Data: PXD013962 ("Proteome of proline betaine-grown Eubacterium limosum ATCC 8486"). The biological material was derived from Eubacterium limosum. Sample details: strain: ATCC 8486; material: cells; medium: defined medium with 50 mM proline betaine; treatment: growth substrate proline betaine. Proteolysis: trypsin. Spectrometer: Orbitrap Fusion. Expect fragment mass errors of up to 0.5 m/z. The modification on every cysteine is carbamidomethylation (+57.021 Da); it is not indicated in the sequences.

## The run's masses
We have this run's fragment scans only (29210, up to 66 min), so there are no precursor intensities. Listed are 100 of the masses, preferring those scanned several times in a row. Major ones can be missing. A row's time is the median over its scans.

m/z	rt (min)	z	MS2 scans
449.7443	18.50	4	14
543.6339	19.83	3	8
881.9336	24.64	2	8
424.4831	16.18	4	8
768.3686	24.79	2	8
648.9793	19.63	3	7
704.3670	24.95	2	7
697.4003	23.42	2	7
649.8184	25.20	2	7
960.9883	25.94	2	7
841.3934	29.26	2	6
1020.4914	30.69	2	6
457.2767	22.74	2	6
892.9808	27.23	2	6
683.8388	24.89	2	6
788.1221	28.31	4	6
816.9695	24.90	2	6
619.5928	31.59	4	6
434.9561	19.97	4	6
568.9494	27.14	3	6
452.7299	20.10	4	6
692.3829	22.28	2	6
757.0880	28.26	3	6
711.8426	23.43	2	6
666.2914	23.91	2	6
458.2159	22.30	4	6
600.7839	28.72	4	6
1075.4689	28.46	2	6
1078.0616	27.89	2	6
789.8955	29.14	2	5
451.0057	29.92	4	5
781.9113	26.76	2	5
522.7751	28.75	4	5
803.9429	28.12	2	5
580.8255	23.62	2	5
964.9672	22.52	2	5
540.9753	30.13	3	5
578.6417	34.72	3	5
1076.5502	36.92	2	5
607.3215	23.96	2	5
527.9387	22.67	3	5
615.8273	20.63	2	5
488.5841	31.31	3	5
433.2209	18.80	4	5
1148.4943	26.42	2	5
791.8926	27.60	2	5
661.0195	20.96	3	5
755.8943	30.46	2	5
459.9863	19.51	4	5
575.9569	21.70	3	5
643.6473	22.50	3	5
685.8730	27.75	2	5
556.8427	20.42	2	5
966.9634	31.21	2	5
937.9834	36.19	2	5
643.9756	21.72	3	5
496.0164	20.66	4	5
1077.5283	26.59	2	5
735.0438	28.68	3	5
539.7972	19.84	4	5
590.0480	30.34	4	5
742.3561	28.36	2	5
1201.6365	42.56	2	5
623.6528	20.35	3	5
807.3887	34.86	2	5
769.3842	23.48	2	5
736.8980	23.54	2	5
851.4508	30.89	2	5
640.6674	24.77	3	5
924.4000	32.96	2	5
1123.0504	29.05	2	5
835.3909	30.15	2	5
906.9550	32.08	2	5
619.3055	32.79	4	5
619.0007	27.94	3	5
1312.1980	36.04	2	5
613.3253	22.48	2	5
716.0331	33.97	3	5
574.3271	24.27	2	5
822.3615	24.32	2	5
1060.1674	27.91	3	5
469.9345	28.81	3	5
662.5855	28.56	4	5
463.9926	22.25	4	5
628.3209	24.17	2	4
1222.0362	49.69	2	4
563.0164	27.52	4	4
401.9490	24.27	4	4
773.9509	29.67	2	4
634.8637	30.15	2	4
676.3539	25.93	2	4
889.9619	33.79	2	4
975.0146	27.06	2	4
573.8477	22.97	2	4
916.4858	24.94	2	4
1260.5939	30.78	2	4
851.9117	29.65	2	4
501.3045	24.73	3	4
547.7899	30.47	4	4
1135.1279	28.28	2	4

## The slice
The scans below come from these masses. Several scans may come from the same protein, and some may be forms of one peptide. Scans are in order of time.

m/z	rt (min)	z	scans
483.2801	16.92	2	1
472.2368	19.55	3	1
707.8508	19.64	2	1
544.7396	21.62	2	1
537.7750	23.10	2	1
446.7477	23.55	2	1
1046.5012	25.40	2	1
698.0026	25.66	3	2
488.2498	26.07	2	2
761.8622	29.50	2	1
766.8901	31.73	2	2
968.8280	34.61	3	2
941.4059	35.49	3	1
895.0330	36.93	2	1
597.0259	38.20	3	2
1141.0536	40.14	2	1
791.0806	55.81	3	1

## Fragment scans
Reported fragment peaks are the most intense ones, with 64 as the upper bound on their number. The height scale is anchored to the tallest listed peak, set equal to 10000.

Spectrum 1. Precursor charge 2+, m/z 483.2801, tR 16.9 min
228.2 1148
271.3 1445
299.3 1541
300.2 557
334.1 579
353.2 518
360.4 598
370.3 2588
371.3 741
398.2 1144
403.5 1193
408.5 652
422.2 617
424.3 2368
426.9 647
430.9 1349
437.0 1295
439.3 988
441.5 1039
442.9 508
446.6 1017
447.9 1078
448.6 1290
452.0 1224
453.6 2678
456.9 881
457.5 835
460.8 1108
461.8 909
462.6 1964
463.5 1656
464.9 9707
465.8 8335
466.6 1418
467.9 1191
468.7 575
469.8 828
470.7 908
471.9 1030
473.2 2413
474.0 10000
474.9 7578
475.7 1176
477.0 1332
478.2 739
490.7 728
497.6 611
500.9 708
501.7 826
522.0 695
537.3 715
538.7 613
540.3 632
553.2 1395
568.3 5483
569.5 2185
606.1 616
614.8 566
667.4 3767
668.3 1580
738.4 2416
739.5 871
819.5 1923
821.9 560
Likeliest peptide: GGLAVAHNVK
Match probability: 99%
Other contenders: n/a
What each peak is: 360.4 -> y_3 | 568.3 -> y_5 | 667.4 -> y_6 | 738.4 -> y_7 | 228.2 -> b_3 | 299.3 -> b_4 | 398.2 -> b_5 | 819.5 -> b_9 | 271.3 -> a_4 | 474.0 -> p-H2O^2+ | 569.5 -> y_5 M+1 | 668.3 -> y_6 M+1 | 739.5 -> y_7 M+1

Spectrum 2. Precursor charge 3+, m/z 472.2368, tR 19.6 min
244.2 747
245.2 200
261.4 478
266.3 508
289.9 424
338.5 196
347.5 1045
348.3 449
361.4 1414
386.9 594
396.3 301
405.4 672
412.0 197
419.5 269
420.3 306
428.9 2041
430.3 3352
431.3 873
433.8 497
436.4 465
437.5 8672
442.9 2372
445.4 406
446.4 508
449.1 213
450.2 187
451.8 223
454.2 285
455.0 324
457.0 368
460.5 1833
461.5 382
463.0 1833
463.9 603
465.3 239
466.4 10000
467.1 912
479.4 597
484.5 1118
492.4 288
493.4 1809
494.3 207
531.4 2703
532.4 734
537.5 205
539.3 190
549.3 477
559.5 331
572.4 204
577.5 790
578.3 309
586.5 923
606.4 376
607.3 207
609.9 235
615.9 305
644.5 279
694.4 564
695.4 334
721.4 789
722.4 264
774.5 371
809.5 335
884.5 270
Likeliest peptide: ALHQVGDYTGEPK
Match probability: 99%
Other contenders: n/a
What each peak is: 244.2 -> y_2 | 430.3 -> y_4 | 694.4 -> y_6 | 347.5 -> y_6^2+ | 809.5 -> y_7 | 615.9 -> y_11^2+ | 549.3 -> b_5 | 606.4 -> b_6 | 721.4 -> b_7 | 361.4 -> b_7^2+ | 884.5 -> b_8 | 442.9 -> b_8^2+ | 493.4 -> b_9^2+ | 586.5 -> b_11^2+ | 484.5 -> b_9-H2O^2+ | 531.4 -> y_5 or b_5-H2O | 466.4 -> p-H2O^3+ | 431.3 -> y_4 M+1 | 695.4 -> y_6 M+1 | 722.4 -> b_7 M+1

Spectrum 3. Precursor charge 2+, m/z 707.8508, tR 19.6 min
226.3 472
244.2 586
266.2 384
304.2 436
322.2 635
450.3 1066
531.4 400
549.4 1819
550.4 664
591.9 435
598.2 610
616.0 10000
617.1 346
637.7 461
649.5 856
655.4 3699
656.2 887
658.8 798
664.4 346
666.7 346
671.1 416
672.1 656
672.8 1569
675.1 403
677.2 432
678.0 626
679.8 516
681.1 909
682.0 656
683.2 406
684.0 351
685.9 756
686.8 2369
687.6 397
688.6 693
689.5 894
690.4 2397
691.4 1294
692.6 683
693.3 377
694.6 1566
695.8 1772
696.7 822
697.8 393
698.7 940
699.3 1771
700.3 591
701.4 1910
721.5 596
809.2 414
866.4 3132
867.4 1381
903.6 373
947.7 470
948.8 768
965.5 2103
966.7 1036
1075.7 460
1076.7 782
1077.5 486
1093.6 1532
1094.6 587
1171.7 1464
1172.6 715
The same neutral mass as scan 2, at another charge and at about the same time. Shared peaks include scan 2's b_5, b_7, y_2 and y_11^2+.
Likeliest peptide: ALHQVGDYTGEPK
Match probability: 99%
Other contenders: n/a
What each peak is: 244.2 -> y_2 | 866.4 -> y_8 | 965.5 -> y_9 | 1093.6 -> y_10 | 616.0 -> y_11^2+ | 322.2 -> b_3 | 450.3 -> b_4 | 549.4 -> b_5 | 721.5 -> b_7 | 1171.7 -> b_11 | 226.3 -> y_2-H2O | 304.2 -> b_3-H2O | 698.7 -> p-H2O^2+ | 550.4 -> b_5 M+1 | 867.4 -> y_8 M+1 | 1094.6 -> y_10 M+1 | 1172.6 -> b_11 M+1

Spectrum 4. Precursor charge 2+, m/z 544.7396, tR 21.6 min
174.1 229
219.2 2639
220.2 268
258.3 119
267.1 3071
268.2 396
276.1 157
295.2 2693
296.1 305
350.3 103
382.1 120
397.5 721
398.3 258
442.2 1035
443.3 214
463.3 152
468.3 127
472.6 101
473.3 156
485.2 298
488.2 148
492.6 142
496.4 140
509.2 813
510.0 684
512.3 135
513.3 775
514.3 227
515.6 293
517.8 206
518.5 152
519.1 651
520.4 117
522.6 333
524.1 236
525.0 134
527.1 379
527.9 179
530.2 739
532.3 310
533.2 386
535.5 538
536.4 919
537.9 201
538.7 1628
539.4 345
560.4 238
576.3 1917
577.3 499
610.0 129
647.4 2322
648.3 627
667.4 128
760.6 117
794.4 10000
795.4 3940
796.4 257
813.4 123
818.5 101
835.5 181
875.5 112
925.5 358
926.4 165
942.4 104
Likeliest peptide: YMFAGNEEK
Match probability: 99%
Other contenders: n/a
What each peak is: 576.3 -> y_5 | 647.4 -> y_6 | 794.4 -> y_7 | 295.2 -> b_2 | 442.2 -> b_3 | 513.3 -> b_4 | 813.4 -> b_7 | 267.1 -> a_2 | 485.2 -> a_4 | 443.3 -> b_3 M+1 | 514.3 -> b_4 M+1 | 577.3 -> y_5 M+1 | 648.3 -> y_6 M+1 | 795.4 -> y_7 M+1

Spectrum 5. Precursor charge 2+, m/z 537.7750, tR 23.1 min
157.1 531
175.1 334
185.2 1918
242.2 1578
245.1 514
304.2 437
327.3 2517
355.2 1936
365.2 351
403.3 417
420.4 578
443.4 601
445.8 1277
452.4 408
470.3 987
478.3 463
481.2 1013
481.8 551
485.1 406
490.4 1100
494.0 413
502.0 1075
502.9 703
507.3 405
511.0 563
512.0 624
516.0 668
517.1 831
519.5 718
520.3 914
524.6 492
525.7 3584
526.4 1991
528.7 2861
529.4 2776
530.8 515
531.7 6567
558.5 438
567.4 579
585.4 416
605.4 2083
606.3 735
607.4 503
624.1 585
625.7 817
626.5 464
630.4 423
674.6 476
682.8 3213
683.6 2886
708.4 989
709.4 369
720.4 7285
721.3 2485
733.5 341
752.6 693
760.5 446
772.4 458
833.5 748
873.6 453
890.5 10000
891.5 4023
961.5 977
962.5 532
Likeliest peptide: LAGLDDSVER
Match probability: 99%
Other contenders: n/a
What each peak is: 175.1 -> y_1 | 304.2 -> y_2 | 403.3 -> y_3 | 490.4 -> y_4 | 605.4 -> y_5 | 720.4 -> y_6 | 833.5 -> y_7 | 890.5 -> y_8 | 445.8 -> y_8^2+ | 961.5 -> y_9 | 481.2 -> y_9^2+ | 185.2 -> b_2 | 242.2 -> b_3 | 355.2 -> b_4 | 470.3 -> b_5 | 585.4 -> b_6 | 567.4 -> b_6-H2O | 327.3 -> a_4 | 528.7 -> p-H2O^2+ | 606.3 -> y_5 M+1 | 721.3 -> y_6 M+1 | 891.5 -> y_8 M+1 | 962.5 -> y_9 M+1

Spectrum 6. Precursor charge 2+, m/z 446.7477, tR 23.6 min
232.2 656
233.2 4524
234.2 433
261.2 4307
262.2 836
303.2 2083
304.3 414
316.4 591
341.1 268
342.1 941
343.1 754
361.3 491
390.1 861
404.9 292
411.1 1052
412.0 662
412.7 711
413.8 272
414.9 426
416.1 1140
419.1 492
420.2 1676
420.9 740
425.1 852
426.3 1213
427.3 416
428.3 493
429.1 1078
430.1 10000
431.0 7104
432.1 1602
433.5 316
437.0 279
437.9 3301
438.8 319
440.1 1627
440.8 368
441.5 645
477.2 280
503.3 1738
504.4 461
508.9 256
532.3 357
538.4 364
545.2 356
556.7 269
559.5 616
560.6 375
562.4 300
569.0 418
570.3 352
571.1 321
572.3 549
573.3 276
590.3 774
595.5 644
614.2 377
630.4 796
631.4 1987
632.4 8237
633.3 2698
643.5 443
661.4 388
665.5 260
Likeliest peptide: FIESLAGR
Match probability: 99%
Other contenders: n/a
What each peak is: 232.2 -> y_2 | 303.2 -> y_3 | 416.1 -> y_4 | 503.3 -> y_5 | 632.4 -> y_6 | 261.2 -> b_2 | 390.1 -> b_3 | 477.2 -> b_4 | 590.3 -> b_5 | 661.4 -> b_6 | 572.3 -> b_5-H2O | 233.2 -> a_2 | 437.9 -> p-H2O^2+ | 504.4 -> y_5 M+1 | 573.3 -> b_5-H2O M+1 | 633.3 -> y_6 M+1

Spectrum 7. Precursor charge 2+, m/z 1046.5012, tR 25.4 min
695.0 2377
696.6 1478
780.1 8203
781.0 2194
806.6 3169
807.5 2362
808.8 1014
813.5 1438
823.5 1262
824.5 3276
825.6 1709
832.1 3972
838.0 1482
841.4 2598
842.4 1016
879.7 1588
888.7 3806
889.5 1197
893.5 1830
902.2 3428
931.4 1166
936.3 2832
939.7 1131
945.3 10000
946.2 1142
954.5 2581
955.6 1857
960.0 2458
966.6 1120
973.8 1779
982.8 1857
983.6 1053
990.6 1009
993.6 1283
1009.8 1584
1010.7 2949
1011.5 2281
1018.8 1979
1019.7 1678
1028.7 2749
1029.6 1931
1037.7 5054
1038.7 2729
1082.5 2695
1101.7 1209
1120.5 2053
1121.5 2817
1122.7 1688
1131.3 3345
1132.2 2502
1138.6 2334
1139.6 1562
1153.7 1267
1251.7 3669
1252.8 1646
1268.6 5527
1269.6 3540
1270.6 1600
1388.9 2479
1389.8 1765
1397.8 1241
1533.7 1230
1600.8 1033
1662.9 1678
Likeliest peptide: SSDEDGLHLQADQHELLGK
Match probability: 99%
Other contenders: n/a
What each peak is: 696.6 -> y_6 | 824.5 -> y_7 | 939.7 -> y_8 | 1010.7 -> y_9 | 1138.6 -> y_10 | 1251.7 -> y_11 | 1388.9 -> y_12 | 695.0 -> y_12^2+ | 780.1 -> y_14^2+ | 902.2 -> y_16^2+ | 841.4 -> b_8 | 954.5 -> b_9 | 1082.5 -> b_10 | 1153.7 -> b_11 | 1268.6 -> b_12 | 1533.7 -> b_14 | 832.1 -> b_15^2+ | 888.7 -> b_16^2+ | 945.3 -> b_17^2+ | 823.5 -> b_8-H2O | 813.5 -> a_8 | 1037.7 -> p-H2O^2+ | 825.6 -> y_7 M+1 | 842.4 -> b_8 M+1 | 955.6 -> b_9 M+1 | 1011.5 -> y_9 M+1 | 1139.6 -> y_10 M+1 | 1252.8 -> y_11 M+1 | 1269.6 -> b_12 M+1 | 1389.8 -> y_12 M+1

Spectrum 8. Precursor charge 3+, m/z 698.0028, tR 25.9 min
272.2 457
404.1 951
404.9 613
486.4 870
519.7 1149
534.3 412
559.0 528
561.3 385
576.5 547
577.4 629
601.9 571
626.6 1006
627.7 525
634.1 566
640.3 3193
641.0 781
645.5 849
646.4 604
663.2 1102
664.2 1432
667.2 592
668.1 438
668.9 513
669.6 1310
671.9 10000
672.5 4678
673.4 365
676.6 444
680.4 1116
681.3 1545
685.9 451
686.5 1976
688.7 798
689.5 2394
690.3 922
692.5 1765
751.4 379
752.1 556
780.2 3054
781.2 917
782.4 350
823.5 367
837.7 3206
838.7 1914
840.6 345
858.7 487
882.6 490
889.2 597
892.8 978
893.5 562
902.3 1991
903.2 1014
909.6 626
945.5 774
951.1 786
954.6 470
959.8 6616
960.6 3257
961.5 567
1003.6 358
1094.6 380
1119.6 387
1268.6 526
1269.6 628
The same neutral mass as scan 7, in a different charge state and at about the same time. The peaks in common include that scan's b_9, b_12, y_14^2+ and y_16^2+.
Likeliest peptide: SSDEDGLHLQADQHELLGK
Match probability: 99%
Other contenders: n/a
What each peak is: 626.6 -> y_11^2+ | 751.4 -> y_13^2+ | 780.2 -> y_14^2+ | 837.7 -> y_15^2+ | 902.3 -> y_16^2+ | 959.8 -> y_17^2+ | 640.3 -> y_17^3+ | 534.3 -> b_5 | 954.6 -> b_9 | 577.4 -> b_11^2+ | 1268.6 -> b_12 | 272.2 -> b_3-H2O

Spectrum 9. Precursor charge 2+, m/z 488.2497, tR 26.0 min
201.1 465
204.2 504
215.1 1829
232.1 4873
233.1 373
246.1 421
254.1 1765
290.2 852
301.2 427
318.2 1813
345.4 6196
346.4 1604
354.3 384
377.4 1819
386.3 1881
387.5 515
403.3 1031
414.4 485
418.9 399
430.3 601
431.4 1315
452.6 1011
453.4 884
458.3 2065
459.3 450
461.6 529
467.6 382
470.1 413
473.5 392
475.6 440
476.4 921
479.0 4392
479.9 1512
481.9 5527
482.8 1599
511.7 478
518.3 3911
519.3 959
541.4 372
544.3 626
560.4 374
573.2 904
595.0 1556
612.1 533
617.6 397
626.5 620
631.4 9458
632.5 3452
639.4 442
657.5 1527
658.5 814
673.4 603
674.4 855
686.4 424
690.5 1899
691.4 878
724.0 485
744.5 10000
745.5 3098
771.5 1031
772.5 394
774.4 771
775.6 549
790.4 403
Likeliest peptide: ACILDIDR
Match probability: 99%
Other contenders: n/a
What each peak is: 290.2 -> y_2 | 403.3 -> y_3 | 518.3 -> y_4 | 631.4 -> y_5 | 744.5 -> y_6 | 232.1 -> b_2 | 345.4 -> b_3 | 458.3 -> b_4 | 573.2 -> b_5 | 686.4 -> b_6 | 204.2 -> a_2 | 430.3 -> a_4 | 479.0 -> p-H2O^2+ | 459.3 -> b_4 M+1 | 519.3 -> y_4 M+1 | 632.5 -> y_5 M+1 | 745.5 -> y_6 M+1

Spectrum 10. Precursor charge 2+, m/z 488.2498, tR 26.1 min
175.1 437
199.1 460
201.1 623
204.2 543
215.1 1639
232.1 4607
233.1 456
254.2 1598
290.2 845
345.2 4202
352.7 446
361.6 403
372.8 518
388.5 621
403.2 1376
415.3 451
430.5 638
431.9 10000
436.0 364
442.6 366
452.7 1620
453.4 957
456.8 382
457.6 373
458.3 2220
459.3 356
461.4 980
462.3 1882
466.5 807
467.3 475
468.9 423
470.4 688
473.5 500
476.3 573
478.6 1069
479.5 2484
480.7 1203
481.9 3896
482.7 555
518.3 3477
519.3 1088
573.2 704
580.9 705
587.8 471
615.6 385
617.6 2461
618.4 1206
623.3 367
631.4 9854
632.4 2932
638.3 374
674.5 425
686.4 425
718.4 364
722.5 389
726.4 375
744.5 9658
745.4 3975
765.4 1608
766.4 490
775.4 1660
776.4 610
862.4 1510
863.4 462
The same precursor as scan 9 and at about the same time. Recurring here: scan 9's b_4, b_5, b_6, y_2, y_3, y_4, y_5 and y_6.
Likeliest peptide: ACILDIDR
Match probability: 99%
Other contenders: n/a
What each peak is: 175.1 -> y_1 | 290.2 -> y_2 | 403.2 -> y_3 | 518.3 -> y_4 | 631.4 -> y_5 | 744.5 -> y_6 | 372.8 -> y_6^2+ | 452.7 -> y_7^2+ | 232.1 -> b_2 | 345.2 -> b_3 | 458.3 -> b_4 | 573.2 -> b_5 | 686.4 -> b_6 | 726.4 -> y_6-H2O | 215.1 -> b_2-NH3 | 204.2 -> a_2 | 479.5 -> p-H2O^2+ | 459.3 -> b_4 M+1 | 519.3 -> y_4 M+1 | 632.4 -> y_5 M+1 | 745.4 -> y_6 M+1

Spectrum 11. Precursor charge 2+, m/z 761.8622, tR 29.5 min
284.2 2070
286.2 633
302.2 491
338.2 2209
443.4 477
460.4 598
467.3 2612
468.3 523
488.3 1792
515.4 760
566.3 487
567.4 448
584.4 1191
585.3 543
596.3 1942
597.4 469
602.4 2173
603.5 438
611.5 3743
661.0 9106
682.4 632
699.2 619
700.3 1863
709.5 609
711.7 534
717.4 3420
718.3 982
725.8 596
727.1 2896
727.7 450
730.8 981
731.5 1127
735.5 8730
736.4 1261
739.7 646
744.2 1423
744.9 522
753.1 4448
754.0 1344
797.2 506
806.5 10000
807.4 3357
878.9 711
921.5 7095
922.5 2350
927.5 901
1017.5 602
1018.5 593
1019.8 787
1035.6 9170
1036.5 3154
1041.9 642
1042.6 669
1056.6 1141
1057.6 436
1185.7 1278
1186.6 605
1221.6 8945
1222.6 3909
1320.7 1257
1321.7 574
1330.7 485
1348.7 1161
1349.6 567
Likeliest peptide: TTVWNDPIEEYR
Match probability: 99%
Other contenders: n/a
What each peak is: 338.2 -> y_2 | 467.3 -> y_3 | 596.3 -> y_4 | 709.5 -> y_5 | 806.5 -> y_6 | 921.5 -> y_7 | 1035.6 -> y_8 | 1221.6 -> y_9 | 611.5 -> y_9^2+ | 1320.7 -> y_10 | 661.0 -> y_10^2+ | 302.2 -> b_3 | 488.3 -> b_4 | 602.4 -> b_5 | 717.4 -> b_6 | 927.5 -> b_8 | 1056.6 -> b_9 | 1185.7 -> b_10 | 1348.7 -> b_11 | 1017.5 -> y_8-H2O | 284.2 -> b_3-H2O | 584.4 -> b_5-H2O | 700.3 -> b_6-NH3 | 1330.7 -> b_11-H2O | 460.4 -> a_4 | 753.1 -> p-H2O^2+ | 468.3 -> y_3 M+1 | 597.4 -> y_4 M+1 | 603.5 -> b_5 M+1 | 718.3 -> b_6 M+1 | 807.4 -> y_6 M+1 | 922.5 -> y_7 M+1 | 1036.5 -> y_8 M+1 | 1057.6 -> b_9 M+1 | 1186.6 -> b_10 M+1 | 1222.6 -> y_9 M+1 | 1321.7 -> y_10 M+1 | 1349.6 -> b_11 M+1

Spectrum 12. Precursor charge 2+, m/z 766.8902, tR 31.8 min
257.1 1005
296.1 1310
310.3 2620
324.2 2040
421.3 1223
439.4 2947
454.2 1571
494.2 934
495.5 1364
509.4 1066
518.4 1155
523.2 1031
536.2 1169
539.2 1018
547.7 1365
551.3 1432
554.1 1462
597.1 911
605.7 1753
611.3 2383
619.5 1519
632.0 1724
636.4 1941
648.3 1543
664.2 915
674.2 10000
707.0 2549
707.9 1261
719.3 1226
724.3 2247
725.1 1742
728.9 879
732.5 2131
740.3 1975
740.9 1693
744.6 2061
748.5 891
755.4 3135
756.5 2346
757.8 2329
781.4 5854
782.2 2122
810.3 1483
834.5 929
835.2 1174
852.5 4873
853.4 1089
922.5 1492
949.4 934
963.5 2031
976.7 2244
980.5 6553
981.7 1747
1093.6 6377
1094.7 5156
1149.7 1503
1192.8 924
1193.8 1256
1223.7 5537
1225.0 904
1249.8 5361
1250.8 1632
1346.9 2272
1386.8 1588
Likeliest peptide: WPGVLQAGLGDEYK
Match probability: 99%
Other contenders: n/a
What each peak is: 310.3 -> y_2 | 439.4 -> y_3 | 611.3 -> y_5 | 724.3 -> y_6 | 781.4 -> y_7 | 852.5 -> y_8 | 980.5 -> y_9 | 1093.6 -> y_10 | 1192.8 -> y_11 | 597.1 -> y_11^2+ | 1249.8 -> y_12 | 1346.9 -> y_13 | 674.2 -> y_13^2+ | 922.5 -> b_9 | 1223.7 -> b_12 | 1386.8 -> b_13 | 421.3 -> y_3-H2O | 834.5 -> y_8-H2O | 963.5 -> y_9-NH3 | 782.2 -> y_7 M+1 | 853.4 -> y_8 M+1 | 981.7 -> y_9 M+1 | 1250.8 -> y_12 M+1

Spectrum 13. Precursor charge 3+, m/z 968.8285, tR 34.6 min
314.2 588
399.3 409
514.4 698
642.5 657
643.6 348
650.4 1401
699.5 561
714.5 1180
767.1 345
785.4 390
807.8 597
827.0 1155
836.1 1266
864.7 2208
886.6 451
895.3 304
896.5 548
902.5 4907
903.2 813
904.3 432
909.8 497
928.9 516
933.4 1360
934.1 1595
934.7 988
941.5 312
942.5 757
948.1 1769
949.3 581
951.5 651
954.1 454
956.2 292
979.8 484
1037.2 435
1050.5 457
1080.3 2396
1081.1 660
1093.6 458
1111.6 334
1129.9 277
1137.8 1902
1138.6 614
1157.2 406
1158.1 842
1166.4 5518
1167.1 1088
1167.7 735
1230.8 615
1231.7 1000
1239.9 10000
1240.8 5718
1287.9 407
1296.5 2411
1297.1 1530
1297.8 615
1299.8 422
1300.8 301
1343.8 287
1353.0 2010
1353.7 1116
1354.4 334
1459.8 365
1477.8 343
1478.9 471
Likeliest peptide: TVLIFGDSNTWGWKPSNDMIKPLER
Match probability: 99%
Other contenders: n/a
What each peak is: 514.4 -> y_4 | 642.5 -> y_5 | 1299.8 -> y_11 | 650.4 -> y_11^2+ | 714.5 -> y_12^2+ | 836.1 -> y_14^2+ | 928.9 -> y_15^2+ | 979.8 -> y_16^2+ | 1080.3 -> y_18^2+ | 1137.8 -> y_19^2+ | 1166.4 -> y_20^2+ | 1239.9 -> y_21^2+ | 1296.5 -> y_22^2+ | 864.7 -> y_22^3+ | 1353.0 -> y_23^2+ | 902.5 -> y_23^3+ | 314.2 -> b_3 | 1477.8 -> b_13 | 827.0 -> y_21^3+ or y_14-H2O^2+ | 643.6 -> y_5 M+1 | 1300.8 -> y_11 M+1

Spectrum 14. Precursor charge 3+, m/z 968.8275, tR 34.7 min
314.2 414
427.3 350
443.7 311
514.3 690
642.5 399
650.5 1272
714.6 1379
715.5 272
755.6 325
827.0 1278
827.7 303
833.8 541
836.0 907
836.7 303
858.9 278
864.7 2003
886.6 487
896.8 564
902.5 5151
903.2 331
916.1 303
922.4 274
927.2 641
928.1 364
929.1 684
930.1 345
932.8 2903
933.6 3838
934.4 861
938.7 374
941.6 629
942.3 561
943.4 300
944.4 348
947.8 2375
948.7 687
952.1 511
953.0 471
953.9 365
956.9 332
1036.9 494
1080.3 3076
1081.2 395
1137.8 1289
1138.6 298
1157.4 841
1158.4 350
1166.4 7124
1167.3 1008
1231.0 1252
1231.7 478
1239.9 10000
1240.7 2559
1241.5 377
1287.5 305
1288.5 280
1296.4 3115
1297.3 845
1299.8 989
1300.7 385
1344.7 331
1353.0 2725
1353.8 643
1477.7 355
Same precursor as scan 13 and at about the same time. The peaks in common include scan 13's y_18^2+, y_19^2+, y_20^2+, y_21^2+, y_22^2+, y_22^3+, y_23^2+ and y_23^3+.
Likeliest peptide: TVLIFGDSNTWGWKPSNDMIKPLER
Match probability: 99%
Other contenders: n/a
What each peak is: 514.3 -> y_4 | 642.5 -> y_5 | 755.6 -> y_6 | 886.6 -> y_7 | 1299.8 -> y_11 | 650.5 -> y_11^2+ | 714.6 -> y_12^2+ | 836.0 -> y_14^2+ | 929.1 -> y_15^2+ | 1080.3 -> y_18^2+ | 1137.8 -> y_19^2+ | 1166.4 -> y_20^2+ | 1239.9 -> y_21^2+ | 1296.4 -> y_22^2+ | 864.7 -> y_22^3+ | 1353.0 -> y_23^2+ | 902.5 -> y_23^3+ | 314.2 -> b_3 | 427.3 -> b_4 | 1477.7 -> b_13 | 827.0 -> y_21^3+ or y_14-H2O^2+ | 1157.4 -> y_20-H2O^2+ or y_20-NH3^2+ | 1231.0 -> y_21-H2O^2+ or y_21-NH3^2+ | 1300.7 -> y_11 M+1

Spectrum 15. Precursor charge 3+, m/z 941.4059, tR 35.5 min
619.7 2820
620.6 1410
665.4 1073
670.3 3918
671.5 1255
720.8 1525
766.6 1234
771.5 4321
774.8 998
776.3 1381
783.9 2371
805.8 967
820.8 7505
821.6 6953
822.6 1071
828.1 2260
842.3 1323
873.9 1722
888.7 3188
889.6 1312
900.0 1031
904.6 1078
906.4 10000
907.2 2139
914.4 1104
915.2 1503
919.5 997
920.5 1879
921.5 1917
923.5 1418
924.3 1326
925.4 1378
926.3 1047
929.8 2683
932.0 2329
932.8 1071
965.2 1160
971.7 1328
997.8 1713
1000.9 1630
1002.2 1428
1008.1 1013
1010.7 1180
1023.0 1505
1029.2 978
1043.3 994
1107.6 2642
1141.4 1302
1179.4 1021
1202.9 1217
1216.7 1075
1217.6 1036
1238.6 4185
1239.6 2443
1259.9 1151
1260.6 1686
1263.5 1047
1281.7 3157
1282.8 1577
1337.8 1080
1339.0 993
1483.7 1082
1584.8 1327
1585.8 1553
Likeliest peptide: DYSGSVEWDEITTTPEDMTFDQQK
Match probability: 90%
Other contenders: n/a
What each peak is: 665.4 -> y_5 | 766.6 -> y_6 | 1141.4 -> y_9 | 1238.6 -> y_10 | 670.3 -> y_11^2+ | 720.8 -> y_12^2+ | 771.5 -> y_13^2+ | 828.1 -> y_14^2+ | 1043.3 -> y_17^2+ | 1107.6 -> y_18^2+ | 1281.7 -> b_11 | 1483.7 -> b_13 | 1584.8 -> b_14 | 1029.2 -> b_18^2+ | 906.4 -> b_16^2+ or b_8-H2O | 1263.5 -> b_11-H2O or y_22-H2O^2+ | 1239.6 -> y_10 M+1 | 1282.8 -> b_11 M+1 | 1585.8 -> b_14 M+1

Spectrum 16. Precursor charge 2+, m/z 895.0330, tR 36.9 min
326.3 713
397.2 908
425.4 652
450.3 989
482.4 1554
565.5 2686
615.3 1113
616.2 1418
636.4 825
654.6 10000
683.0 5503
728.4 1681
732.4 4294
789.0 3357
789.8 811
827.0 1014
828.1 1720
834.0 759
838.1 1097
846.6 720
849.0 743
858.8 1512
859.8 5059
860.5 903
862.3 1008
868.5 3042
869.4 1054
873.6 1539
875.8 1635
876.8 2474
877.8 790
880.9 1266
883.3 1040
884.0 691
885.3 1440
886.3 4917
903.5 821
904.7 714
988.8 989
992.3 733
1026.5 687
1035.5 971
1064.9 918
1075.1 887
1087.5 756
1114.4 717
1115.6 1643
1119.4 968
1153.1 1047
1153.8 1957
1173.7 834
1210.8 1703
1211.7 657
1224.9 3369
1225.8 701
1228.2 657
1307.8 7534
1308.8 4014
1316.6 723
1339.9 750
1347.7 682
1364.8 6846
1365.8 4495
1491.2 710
Likeliest peptide: VLLVGPPPLGPIADGVFK
Match probability: 99%
Other contenders: n/a
What each peak is: 450.3 -> y_4 | 565.5 -> y_5 | 636.4 -> y_6 | 846.6 -> y_8 | 903.5 -> y_9 | 1210.8 -> y_12 | 1307.8 -> y_13 | 654.6 -> y_13^2+ | 1364.8 -> y_14 | 683.0 -> y_14^2+ | 789.0 -> y_16^2+ | 326.3 -> b_3 | 425.4 -> b_4 | 482.4 -> b_5 | 1153.8 -> b_12 | 1224.9 -> b_13 | 1339.9 -> b_14 | 1347.7 -> y_14-NH3 | 732.4 -> y_15^2+ or y_7-NH3 | 886.3 -> p-H2O^2+ | 1211.7 -> y_12 M+1 | 1225.8 -> b_13 M+1 | 1308.8 -> y_13 M+1 | 1365.8 -> y_14 M+1

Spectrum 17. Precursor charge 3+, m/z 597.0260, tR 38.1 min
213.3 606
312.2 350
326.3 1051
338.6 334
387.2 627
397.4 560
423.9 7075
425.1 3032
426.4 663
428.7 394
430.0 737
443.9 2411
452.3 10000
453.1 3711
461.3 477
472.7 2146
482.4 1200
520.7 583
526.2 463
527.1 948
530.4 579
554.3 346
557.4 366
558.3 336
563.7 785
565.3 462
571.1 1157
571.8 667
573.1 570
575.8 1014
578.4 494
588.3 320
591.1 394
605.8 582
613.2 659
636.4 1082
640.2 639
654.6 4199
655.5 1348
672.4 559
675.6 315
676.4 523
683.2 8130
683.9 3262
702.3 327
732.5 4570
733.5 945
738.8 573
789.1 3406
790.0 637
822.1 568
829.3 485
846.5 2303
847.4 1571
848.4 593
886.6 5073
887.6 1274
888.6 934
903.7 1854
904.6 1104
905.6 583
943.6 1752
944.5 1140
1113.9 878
Same neutral mass as scan 16, at another charge. The peaks in common include that scan's b_5, y_5, y_6, y_8, y_9, y_13^2+, y_14^2+ and y_16^2+.
Likeliest peptide: VLLVGPPPLGPIADGVFK
Match probability: 99%
Other contenders: n/a
What each peak is: 565.3 -> y_5 | 636.4 -> y_6 | 846.5 -> y_8 | 423.9 -> y_8^2+ | 903.7 -> y_9 | 452.3 -> y_9^2+ | 557.4 -> y_11^2+ | 654.6 -> y_13^2+ | 683.2 -> y_14^2+ | 732.5 -> y_15^2+ | 789.1 -> y_16^2+ | 213.3 -> b_2 | 326.3 -> b_3 | 482.4 -> b_5 | 676.4 -> b_7 | 886.6 -> b_9 | 443.9 -> b_9^2+ | 943.6 -> b_10 | 472.7 -> b_10^2+ | 822.1 -> b_17^2+ | 847.4 -> y_8 M+1 | 887.6 -> b_9 M+1 | 904.6 -> y_9 M+1 | 944.5 -> b_10 M+1

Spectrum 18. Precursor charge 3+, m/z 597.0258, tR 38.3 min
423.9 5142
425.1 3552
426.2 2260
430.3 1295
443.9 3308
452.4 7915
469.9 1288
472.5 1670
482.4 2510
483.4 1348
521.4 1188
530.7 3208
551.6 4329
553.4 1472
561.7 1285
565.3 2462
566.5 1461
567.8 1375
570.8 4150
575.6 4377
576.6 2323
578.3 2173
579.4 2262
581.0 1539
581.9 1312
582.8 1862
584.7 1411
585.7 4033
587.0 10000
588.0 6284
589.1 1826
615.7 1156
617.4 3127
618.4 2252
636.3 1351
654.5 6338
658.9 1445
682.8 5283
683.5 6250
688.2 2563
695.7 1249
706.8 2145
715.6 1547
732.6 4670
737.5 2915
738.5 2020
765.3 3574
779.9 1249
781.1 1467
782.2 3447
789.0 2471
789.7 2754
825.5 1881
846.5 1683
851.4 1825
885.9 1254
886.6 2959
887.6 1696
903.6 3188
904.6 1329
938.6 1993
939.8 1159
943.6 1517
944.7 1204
Same precursor as scan 17 and at about the same time. Recurring here: that scan's y_8, y_8^2+, y_9, y_9^2+, y_13^2+, y_14^2+, y_15^2+ and y_16^2+.
Likeliest peptide: VLLVGPPPLGPIADGVFK
Match probability: 99%
Other contenders: n/a
What each peak is: 565.3 -> y_5 | 636.3 -> y_6 | 846.5 -> y_8 | 423.9 -> y_8^2+ | 903.6 -> y_9 | 452.4 -> y_9^2+ | 654.5 -> y_13^2+ | 682.8 -> y_14^2+ | 732.6 -> y_15^2+ | 789.0 -> y_16^2+ | 482.4 -> b_5 | 579.4 -> b_6 | 886.6 -> b_9 | 443.9 -> b_9^2+ | 943.6 -> b_10 | 472.5 -> b_10^2+ | 887.6 -> b_9 M+1 | 904.6 -> y_9 M+1

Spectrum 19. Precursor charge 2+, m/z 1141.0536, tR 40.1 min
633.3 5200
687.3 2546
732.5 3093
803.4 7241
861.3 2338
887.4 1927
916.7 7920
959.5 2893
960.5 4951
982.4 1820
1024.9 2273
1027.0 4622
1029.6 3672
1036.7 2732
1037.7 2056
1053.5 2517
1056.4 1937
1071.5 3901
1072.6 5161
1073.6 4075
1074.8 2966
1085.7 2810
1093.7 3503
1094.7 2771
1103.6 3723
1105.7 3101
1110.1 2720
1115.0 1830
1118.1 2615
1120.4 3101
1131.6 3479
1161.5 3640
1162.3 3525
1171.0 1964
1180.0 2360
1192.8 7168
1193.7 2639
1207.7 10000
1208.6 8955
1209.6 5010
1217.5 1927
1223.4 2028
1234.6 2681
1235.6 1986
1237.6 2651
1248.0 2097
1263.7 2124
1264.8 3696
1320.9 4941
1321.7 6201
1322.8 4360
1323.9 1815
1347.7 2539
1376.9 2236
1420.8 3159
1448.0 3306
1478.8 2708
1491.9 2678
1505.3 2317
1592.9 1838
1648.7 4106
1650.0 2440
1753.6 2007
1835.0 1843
Likeliest peptide: none found

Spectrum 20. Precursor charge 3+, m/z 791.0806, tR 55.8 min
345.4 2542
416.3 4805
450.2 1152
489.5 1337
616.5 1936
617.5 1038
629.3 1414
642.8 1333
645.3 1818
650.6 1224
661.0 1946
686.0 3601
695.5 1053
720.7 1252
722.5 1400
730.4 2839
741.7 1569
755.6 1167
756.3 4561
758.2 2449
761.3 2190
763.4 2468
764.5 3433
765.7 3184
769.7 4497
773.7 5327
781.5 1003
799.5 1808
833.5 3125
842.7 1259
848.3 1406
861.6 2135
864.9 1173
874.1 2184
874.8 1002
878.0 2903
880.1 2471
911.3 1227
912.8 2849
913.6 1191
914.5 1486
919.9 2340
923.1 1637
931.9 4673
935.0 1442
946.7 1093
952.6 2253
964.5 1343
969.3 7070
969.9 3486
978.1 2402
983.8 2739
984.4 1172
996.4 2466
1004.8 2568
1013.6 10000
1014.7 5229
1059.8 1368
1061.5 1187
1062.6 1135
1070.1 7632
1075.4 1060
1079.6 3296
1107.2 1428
Likeliest peptide: no peptide assigned

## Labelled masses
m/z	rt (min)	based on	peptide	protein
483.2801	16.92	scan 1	GGLAVAHNVK	Uncharacterized protein (A0AAC9QR34)
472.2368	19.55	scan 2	ALHQVGDYTGEPK	Arylesterase (A0AAC9W4W8)
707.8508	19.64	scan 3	ALHQVGDYTGEPK	Arylesterase (A0AAC9W4W8)
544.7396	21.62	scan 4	YMFAGNEEK	Arylesterase (A0AAC9W4W8)
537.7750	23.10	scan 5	LAGLDDSVER	Uncharacterized protein (A0AAC9QR34)
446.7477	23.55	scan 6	FIESLAGR	Leucine dehydrogenase (A0AAC9QTT6)
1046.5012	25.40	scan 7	SSDEDGLHLQADQHELLGK	Arylesterase (A0AAC9W4W8)
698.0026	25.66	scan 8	SSDEDGLHLQADQHELLGK	Arylesterase (A0AAC9W4W8)
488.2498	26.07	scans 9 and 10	ACILDIDR	Uncharacterized protein (A0AAC9QR34)
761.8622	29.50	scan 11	TTVWNDPIEEYR	Arylesterase (A0AAC9W4W8)
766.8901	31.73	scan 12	WPGVLQAGLGDEYK	Arylesterase (A0AAC9W4W8)
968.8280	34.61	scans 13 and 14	TVLIFGDSNTWGWKPSNDMIKPLER	Arylesterase (A0AAC9W4W8)
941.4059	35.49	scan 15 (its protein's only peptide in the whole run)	DYSGSVEWDEITTTPEDMTFDQQK	Uncharacterized protein (A0AAC9QSZ7) (rests on one peptide)
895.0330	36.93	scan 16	VLLVGPPPLGPIADGVFK	Arylesterase (A0AAC9W4W8)
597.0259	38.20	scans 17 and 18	VLLVGPPPLGPIADGVFK	Arylesterase (A0AAC9W4W8)
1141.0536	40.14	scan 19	no label	-
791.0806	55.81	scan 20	no label	-

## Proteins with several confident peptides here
- Scans 1, 5, 9 and 10: 3 peptides of Uncharacterized protein (B2M23_01690, A0AAC9QR34). These scans cover residues 22-29, 82-91 and 102-111 of its 120 residues.
- Scans 2, 3, 4, 7, 8, 11, 12, 13, 14, 16, 17 and 18: 7 peptides of Arylesterase (B2M23_19330, A0AAC9W4W8). These scans cover residues 4-28, 35-48, 58-69, 119-158 and 186-204 of its 215 residues.